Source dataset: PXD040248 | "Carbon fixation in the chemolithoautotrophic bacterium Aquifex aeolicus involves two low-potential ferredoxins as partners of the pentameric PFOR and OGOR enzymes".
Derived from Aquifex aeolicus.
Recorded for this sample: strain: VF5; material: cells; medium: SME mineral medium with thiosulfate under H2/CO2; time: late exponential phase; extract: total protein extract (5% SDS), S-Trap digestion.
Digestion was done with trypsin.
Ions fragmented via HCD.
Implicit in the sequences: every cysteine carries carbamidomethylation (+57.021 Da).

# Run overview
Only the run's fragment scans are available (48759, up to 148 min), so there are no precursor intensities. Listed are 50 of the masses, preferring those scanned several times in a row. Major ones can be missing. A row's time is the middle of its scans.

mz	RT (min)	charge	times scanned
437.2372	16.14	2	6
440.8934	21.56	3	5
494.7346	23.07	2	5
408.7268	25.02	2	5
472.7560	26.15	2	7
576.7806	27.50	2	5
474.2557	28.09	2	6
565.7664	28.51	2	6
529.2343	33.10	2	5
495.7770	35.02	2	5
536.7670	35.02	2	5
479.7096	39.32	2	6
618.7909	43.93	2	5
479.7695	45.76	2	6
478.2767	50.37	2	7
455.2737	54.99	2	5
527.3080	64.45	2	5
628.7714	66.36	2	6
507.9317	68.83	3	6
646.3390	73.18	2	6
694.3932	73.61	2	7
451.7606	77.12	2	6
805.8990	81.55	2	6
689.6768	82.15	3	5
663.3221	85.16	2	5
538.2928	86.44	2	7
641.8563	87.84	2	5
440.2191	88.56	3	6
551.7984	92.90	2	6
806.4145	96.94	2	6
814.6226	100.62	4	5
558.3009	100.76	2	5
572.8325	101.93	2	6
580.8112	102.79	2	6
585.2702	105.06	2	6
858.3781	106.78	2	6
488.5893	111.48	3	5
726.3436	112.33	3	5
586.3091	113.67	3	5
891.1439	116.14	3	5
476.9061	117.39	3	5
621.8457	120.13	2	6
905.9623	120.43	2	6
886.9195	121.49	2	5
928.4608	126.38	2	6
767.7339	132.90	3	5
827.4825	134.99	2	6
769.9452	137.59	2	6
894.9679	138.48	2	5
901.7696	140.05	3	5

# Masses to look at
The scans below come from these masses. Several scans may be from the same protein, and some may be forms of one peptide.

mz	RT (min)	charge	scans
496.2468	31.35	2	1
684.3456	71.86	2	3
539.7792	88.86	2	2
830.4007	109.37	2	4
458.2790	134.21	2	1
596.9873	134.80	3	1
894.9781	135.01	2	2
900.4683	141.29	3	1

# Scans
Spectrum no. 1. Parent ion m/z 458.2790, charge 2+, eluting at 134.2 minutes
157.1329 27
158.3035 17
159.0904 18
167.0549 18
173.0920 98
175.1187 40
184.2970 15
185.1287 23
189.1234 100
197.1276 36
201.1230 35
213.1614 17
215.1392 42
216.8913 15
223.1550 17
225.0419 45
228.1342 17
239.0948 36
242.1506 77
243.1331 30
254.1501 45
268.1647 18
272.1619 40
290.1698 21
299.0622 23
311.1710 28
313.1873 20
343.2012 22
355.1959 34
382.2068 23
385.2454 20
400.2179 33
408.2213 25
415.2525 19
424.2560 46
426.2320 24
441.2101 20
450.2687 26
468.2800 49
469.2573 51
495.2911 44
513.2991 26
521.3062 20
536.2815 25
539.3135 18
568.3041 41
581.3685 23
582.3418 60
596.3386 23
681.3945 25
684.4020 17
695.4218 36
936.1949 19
Rank 1: GAIASLITAV (confidence 99%)
Identified fragments:
189.1234 → y2
290.1698 → y3
242.1506 → b3
313.1873 → b4
400.2179 → b5
513.2991 → b6
272.1619 → y3-H2O
385.2454 → y4-H2O
382.2068 → b5-H2O
495.2911 → b6-H2O
415.2525 → int(SLIT)

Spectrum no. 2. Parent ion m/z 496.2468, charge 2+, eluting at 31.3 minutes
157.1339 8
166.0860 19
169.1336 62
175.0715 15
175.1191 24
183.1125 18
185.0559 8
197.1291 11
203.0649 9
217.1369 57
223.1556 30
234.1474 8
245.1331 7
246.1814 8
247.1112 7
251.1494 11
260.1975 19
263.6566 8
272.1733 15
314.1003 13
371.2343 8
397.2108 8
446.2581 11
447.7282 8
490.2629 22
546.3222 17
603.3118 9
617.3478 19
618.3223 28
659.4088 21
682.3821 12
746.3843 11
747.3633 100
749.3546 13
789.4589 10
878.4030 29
Rank 1: LMEQSVER (confidence 99%)
Identified fragments:
175.1191 → y1
490.2629 → y4
618.3223 → y5
747.3633 → y6
878.4030 → y7
245.1331 → b2
217.1369 → a2

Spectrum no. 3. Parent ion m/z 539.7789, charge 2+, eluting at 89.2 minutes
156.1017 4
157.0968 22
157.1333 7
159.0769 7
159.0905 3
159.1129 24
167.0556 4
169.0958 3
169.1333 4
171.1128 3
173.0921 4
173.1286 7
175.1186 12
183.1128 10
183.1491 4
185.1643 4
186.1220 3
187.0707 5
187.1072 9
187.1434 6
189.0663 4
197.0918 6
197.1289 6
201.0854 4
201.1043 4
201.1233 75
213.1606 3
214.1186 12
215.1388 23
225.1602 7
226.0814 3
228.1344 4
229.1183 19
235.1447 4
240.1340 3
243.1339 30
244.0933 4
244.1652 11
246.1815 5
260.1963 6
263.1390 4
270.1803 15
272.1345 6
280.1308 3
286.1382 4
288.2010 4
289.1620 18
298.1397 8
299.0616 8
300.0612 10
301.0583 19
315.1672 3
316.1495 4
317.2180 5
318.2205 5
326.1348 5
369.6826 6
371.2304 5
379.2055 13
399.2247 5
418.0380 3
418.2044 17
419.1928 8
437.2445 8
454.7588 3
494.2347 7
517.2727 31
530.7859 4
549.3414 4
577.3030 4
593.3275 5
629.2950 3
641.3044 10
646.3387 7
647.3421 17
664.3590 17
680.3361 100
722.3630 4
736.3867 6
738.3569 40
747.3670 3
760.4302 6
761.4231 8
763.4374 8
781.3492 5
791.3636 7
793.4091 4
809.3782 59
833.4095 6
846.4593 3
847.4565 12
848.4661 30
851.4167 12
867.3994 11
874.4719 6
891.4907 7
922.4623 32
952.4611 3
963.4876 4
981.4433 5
Rank 1: GVLEYVENR (confidence 99%)
Identified fragments:
175.1186 → y1
289.1620 → y2
418.2044 → y3
517.2727 → y4
680.3361 → y5
809.3782 → y6
922.4623 → y7
157.0968 → b2
270.1803 → b3
399.2247 → b4
272.1345 → y2-NH3
791.3636 → y6-H2O
371.2304 → a4
Likely co-fragmented peptide: VNEPFDFGR (2+), giving b2 214.1186, y3 379.2055, y4 494.2347, y5 641.3044, y6 738.3569, y7 867.3994, y8 981.4433

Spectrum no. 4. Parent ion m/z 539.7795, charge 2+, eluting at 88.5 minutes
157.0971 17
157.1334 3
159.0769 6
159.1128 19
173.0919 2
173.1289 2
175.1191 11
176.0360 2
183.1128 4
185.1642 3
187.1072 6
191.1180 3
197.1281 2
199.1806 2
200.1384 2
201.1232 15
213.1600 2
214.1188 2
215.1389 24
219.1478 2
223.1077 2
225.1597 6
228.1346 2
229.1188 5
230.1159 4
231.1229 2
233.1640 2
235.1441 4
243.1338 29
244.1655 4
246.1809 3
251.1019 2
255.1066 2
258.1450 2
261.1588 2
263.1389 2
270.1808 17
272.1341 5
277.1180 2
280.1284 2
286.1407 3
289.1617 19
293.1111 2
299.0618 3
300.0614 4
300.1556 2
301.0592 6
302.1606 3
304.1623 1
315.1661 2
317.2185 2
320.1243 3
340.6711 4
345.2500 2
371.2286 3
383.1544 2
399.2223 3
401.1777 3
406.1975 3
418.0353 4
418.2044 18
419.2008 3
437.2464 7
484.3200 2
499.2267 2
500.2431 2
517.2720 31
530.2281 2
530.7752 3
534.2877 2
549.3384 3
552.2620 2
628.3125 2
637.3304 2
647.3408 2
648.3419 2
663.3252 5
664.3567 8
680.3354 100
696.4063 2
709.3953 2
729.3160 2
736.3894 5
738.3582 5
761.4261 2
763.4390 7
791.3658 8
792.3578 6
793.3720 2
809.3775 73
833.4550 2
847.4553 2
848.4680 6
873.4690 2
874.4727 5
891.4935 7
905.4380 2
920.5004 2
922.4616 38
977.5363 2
Same precursor as scan 3. The peaks in common include scan 3's b4, y1, y2, y3, y4, y5, y6 and y7.
Rank 1: GVLEYVENR (confidence 99%)
Identified fragments:
175.1191 → y1
289.1617 → y2
418.2044 → y3
517.2720 → y4
680.3354 → y5
340.6711 → y5++
809.3775 → y6
922.4616 → y7
157.0971 → b2
270.1808 → b3
399.2223 → b4
272.1341 → y2-NH3
401.1777 → y3-NH3
500.2431 → y4-NH3
791.3658 → y6-H2O
792.3578 → y6-NH3
905.4380 → y7-NH3
371.2286 → a4
530.7752 → precursor-H2O++
185.1642 → int(VL-CO)
201.1232 → int(VE-CO)
213.1600 → int(VL)
215.1389 → int(LE-CO)
229.1188 → int(VE)
235.1441 → int(YV-CO)
243.1338 → int(LE)
263.1389 → int(YV)
293.1111 → int(EY)
406.1975 → int(LEY)

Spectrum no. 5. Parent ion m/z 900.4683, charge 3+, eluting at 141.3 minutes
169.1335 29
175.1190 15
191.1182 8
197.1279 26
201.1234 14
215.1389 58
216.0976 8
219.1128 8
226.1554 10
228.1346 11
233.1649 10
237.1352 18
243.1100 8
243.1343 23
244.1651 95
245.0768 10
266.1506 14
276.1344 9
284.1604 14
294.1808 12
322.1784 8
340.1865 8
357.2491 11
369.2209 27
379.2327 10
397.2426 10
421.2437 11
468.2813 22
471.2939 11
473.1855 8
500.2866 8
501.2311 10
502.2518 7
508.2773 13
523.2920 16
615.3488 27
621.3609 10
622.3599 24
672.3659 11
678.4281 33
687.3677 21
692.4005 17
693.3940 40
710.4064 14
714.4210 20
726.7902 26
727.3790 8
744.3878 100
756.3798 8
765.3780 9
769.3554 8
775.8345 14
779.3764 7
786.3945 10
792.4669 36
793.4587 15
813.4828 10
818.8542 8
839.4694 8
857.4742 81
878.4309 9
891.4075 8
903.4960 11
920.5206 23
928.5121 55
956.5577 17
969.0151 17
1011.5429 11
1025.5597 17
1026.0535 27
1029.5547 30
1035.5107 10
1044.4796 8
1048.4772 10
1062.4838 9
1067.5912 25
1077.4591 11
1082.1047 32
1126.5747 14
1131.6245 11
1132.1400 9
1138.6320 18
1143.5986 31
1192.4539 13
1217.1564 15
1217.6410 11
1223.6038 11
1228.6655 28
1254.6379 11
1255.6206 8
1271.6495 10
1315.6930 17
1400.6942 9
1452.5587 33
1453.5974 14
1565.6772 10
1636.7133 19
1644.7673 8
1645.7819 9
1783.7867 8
Rank 1: ELPVSLAFVVDEEQNTALGSENLPK (confidence 99%)
Identified fragments:
244.1651 → y2
357.2491 → y3
471.2939 → y4
687.3677 → y6
744.3878 → y7
928.5121 → y9
1029.5547 → y10
1143.5986 → y11
1271.6495 → y12
1400.6942 → y13
765.3780 → y14++
1644.7673 → y15
243.1343 → b2
340.1865 → b3
710.4064 → b7
857.4742 → b8
226.1554 → y2-H2O
1011.5429 → y10-H2O
1126.5747 → y11-NH3
1254.6379 → y12-NH3
322.1784 → b3-H2O
421.2437 → b4-H2O
508.2773 → b5-H2O
621.3609 → b6-H2O
692.4005 → b7-H2O
839.4694 → b8-H2O
215.1389 → a2
266.1506 → int(PVS-H2O)
284.1604 → int(PVS)
397.2426 → int(LPVS)
468.2813 → int(PVSLA)
473.1855 → int(VDEE)
615.3488 → int(PVSLAF)
1645.7819 → y15 isotope

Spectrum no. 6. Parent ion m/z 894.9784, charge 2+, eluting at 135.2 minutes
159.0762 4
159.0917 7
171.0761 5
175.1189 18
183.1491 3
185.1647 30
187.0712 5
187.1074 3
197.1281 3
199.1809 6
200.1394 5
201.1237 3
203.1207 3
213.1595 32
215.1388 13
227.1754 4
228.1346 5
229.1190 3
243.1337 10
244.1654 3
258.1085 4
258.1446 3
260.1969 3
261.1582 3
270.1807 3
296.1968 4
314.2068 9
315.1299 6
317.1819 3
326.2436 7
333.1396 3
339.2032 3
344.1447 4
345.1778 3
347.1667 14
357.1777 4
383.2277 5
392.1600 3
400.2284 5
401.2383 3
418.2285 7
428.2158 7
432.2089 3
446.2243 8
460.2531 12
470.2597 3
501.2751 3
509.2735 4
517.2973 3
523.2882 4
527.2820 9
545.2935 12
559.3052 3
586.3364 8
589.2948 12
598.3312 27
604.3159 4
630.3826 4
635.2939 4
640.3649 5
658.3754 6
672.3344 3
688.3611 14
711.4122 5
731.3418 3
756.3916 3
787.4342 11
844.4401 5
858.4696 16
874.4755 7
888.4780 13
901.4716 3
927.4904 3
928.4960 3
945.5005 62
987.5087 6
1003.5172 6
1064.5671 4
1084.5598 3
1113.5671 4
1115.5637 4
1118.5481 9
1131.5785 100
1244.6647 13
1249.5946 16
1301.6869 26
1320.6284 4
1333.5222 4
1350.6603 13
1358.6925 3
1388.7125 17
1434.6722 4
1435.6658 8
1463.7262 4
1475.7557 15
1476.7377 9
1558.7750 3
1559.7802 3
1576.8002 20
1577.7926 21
Rank 1: VITSSGIWGTVVEIGDR (confidence 99%)
Identified fragments:
175.1189 → y1
347.1667 → y3
460.2531 → y4
589.2948 → y5
688.3611 → y6
787.4342 → y7
888.4780 → y8
945.5005 → y9
1131.5785 → y10
1244.6647 → y11
1301.6869 → y12
1388.7125 → y13
1475.7557 → y14
1576.8002 → y15
213.1595 → b2
314.2068 → b3
401.2383 → b4
545.2935 → b6
658.3754 → b7
901.4716 → b9
927.4904 → y9-H2O
1113.5671 → y10-H2O
1558.7750 → y15-H2O
1559.7802 → y15-NH3
296.1968 → b3-H2O
383.2277 → b4-H2O
470.2597 → b5-H2O
527.2820 → b6-H2O
640.3649 → b7-H2O
185.1647 → a2
517.2973 → a6
630.3826 → a7
159.0762 → int(GT)
197.1281 → int(IT-H2O)
201.1237 → int(TV)
215.1388 → int(IT)
229.1190 → int(VE)
243.1337 → int(EI)
258.1446 → int(SGI)
333.1396 → int(TSSG)
345.1778 → int(SSGI)
159.0917 → imm. W
928.4960 → y9-H2O isotope
1577.7926 → y15 isotope

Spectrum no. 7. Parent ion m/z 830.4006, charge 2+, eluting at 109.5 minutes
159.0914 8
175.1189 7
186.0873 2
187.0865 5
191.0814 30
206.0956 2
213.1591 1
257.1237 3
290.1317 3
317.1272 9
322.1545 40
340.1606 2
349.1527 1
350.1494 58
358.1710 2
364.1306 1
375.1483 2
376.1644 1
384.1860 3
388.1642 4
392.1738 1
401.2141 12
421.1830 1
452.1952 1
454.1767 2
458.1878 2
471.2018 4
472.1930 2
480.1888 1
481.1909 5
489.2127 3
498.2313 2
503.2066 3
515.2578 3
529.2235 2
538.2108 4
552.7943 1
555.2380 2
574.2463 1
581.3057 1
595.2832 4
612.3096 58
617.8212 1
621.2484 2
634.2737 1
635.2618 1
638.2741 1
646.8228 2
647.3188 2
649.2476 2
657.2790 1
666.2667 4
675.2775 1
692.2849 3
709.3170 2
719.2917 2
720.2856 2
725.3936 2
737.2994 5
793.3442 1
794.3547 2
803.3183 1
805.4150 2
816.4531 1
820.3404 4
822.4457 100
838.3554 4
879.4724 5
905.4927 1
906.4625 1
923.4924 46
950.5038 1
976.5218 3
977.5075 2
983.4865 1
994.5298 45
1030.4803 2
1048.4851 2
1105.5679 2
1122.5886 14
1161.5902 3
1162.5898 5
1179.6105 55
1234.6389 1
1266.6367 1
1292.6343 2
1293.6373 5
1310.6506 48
Rank 1: no peptide assigned

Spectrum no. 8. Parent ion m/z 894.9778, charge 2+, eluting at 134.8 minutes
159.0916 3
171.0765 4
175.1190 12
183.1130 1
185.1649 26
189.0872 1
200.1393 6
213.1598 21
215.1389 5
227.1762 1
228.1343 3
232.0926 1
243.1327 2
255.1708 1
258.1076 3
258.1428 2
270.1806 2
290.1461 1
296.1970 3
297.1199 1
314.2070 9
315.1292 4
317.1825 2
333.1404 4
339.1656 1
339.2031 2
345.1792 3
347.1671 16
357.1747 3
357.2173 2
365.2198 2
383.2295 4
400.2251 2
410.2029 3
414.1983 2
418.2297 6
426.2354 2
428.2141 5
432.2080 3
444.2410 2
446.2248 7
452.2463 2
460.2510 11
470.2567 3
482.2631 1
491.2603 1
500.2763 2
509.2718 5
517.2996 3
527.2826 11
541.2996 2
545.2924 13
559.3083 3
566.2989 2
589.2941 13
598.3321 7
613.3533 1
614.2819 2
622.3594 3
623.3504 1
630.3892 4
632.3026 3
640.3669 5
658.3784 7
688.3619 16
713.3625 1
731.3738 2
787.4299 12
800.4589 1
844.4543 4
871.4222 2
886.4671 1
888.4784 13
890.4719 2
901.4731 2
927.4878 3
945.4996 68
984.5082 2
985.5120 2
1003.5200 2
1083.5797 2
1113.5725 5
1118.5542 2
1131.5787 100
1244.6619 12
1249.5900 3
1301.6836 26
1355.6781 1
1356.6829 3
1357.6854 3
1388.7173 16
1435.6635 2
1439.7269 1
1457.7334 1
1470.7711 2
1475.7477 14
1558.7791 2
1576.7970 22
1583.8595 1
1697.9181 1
Same precursor as scan 6 and at about the same time. The peaks in common include that scan's y8, y9, y10, y11, y12, y13, y14 and y15.
Rank 1: VITSSGIWGTVVEIGDR (confidence 99%)
Identified fragments:
175.1190 → y1
290.1461 → y2
347.1671 → y3
460.2510 → y4
589.2941 → y5
688.3619 → y6
787.4299 → y7
888.4784 → y8
945.4996 → y9
1131.5787 → y10
566.2989 → y10++
1244.6619 → y11
1301.6836 → y12
1388.7173 → y13
1475.7477 → y14
1576.7970 → y15
213.1598 → b2
314.2070 → b3
545.2924 → b6
658.3784 → b7
844.4543 → b8
901.4731 → b9
927.4878 → y9-H2O
1113.5725 → y10-H2O
1457.7334 → y14-H2O
1558.7791 → y15-H2O
296.1970 → b3-H2O
383.2295 → b4-H2O
470.2567 → b5-H2O
527.2826 → b6-H2O
640.3669 → b7-H2O
984.5082 → b10-H2O
1083.5797 → b11-H2O
185.1649 → a2
517.2996 → a6
886.4671 → precursor-NH3++
171.0765 → int(TS-H2O)
189.0872 → int(TS)
215.1389 → int(IT)
232.0926 → int(SSG)
243.1327 → int(EI)
258.1428 → int(SGI)
333.1404 → int(TSSG)
345.1792 → int(SSGI)
159.0916 → imm. W
985.5120 → b10-H2O isotope

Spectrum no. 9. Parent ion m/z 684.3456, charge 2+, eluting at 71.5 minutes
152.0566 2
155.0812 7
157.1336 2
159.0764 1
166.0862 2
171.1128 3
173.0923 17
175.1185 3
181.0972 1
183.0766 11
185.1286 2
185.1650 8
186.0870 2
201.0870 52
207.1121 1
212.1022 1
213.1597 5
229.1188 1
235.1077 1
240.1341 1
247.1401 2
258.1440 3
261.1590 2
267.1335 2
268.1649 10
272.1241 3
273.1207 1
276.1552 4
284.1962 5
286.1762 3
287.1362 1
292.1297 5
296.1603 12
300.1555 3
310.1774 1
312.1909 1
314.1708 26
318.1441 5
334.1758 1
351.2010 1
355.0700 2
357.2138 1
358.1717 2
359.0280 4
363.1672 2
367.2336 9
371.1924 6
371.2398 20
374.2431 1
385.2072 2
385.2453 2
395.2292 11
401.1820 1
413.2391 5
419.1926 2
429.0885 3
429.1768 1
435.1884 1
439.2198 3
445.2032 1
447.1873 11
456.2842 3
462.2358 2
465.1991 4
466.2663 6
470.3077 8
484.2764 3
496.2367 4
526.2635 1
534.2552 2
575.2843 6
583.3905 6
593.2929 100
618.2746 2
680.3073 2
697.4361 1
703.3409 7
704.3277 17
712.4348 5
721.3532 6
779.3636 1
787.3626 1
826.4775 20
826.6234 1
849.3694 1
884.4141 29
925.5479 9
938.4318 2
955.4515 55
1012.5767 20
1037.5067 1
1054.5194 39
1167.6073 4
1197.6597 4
Rank 1: EAIVAYQPGYEK (confidence 99%)
Identified fragments:
276.1552 → y2
439.2198 → y3
496.2367 → y4
593.2929 → y5
721.3532 → y6
884.4141 → y7
955.4515 → y8
1054.5194 → y9
1167.6073 → y10
201.0870 → b2
314.1708 → b3
413.2391 → b4
484.2764 → b5
258.1440 → y2-H2O
575.2843 → y5-H2O
703.3409 → y6-H2O
704.3277 → y6-NH3
938.4318 → y8-NH3
183.0766 → b2-H2O
296.1603 → b3-H2O
395.2292 → b4-H2O
466.2663 → b5-H2O
173.0923 → a2
286.1762 → a3
385.2453 → a4
456.2842 → a5
155.0812 → int(PG)
157.1336 → int(AI-CO)
171.1128 → int(VA)
185.1286 → int(AI)
185.1650 → int(IV-CO)
207.1121 → int(AY-CO)
213.1597 → int(IV)
235.1077 → int(AY)
284.1962 → int(AIV)
292.1297 → int(YQ)
318.1441 → int(PGY)
334.1758 → int(VAY)
363.1672 → int(AYQ)
447.1873 → int(PGYE)
462.2358 → int(VAYQ)

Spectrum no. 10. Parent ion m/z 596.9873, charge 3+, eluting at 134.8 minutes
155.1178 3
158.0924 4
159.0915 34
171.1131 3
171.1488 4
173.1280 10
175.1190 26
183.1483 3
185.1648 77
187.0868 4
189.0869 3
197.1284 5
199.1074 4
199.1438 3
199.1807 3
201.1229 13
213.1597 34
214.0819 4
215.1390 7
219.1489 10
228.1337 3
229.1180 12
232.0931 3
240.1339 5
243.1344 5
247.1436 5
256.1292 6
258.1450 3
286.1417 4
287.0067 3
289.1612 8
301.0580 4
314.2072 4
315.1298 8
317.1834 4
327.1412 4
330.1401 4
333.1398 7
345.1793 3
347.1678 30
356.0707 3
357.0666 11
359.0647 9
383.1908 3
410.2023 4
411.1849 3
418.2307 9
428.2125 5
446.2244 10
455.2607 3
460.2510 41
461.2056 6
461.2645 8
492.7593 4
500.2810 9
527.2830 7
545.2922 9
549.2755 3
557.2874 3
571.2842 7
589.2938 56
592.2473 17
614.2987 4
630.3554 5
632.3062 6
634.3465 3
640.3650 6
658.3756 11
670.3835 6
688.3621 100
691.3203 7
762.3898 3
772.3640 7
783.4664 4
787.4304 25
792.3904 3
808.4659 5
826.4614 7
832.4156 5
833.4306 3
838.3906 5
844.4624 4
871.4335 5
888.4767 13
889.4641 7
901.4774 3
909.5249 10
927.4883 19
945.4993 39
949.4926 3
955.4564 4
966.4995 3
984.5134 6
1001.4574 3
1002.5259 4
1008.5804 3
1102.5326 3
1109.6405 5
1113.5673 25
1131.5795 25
Same neutral mass as scan 8, in a different charge state and at about the same time. The peaks in common include that scan's y3, y4, y5, y6, y7, y8, y9 and y10.
Rank 1: VITSSGIWGTVVEIGDR (confidence 99%)
Identified fragments:
175.1190 → y1
347.1678 → y3
460.2510 → y4
589.2938 → y5
688.3621 → y6
787.4304 → y7
888.4767 → y8
945.4993 → y9
1131.5795 → y10
213.1597 → b2
314.2072 → b3
545.2922 → b6
658.3756 → b7
844.4624 → b8
901.4774 → b9
1002.5259 → b10
158.0924 → y1-NH3
330.1401 → y3-NH3
571.2842 → y5-H2O
286.1417 → y5-H2O++
927.4883 → y9-H2O
1113.5673 → y10-H2O
557.2874 → y10-H2O++
527.2830 → b6-H2O
640.3650 → b7-H2O
984.5134 → b10-H2O
185.1648 → a2
171.1131 → int(GI)
171.1488 → int(VV-CO)
173.1280 → int(TV-CO)
189.0869 → int(TS)
197.1284 → int(IT-H2O)
199.1438 → int(VV)
201.1229 → int(TV)
214.0819 → int(SSG-H2O)
215.1390 → int(IT)
229.1180 → int(VE)
232.0931 → int(SSG)
240.1339 → int(SGI-H2O)
243.1344 → int(EI)
258.1450 → int(SGI)
333.1398 → int(TSSG)
345.1793 → int(SSGI)
159.0915 → imm. W

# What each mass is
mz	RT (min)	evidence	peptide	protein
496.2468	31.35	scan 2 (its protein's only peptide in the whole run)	LMEQSVER	flgL (rests on one peptide)
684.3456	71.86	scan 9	EAIVAYQPGYEK	yajC
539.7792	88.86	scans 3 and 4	GVLEYVENR	dapE
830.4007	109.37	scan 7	unknown	-
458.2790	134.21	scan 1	GAIASLITAV	dapE
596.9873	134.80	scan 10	VITSSGIWGTVVEIGDR	yajC
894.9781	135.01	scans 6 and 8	VITSSGIWGTVVEIGDR	yajC
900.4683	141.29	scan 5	ELPVSLAFVVDEEQNTALGSENLPK	dapE

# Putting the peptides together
- Scans 1, 3, 4 and 5: 3 peptides of Succinyl-diaminopimelate desuccinylase (dapE, O66823). These scans cover residues 26-34, 99-108 and 119-143 of its 299 residues.
- Scans 6, 8, 9 and 10: 2 peptides of Sec translocon accessory complex subunit YajC (yajC, O67295). These scans cover residues 52-68 and 85-96 of its 102 residues.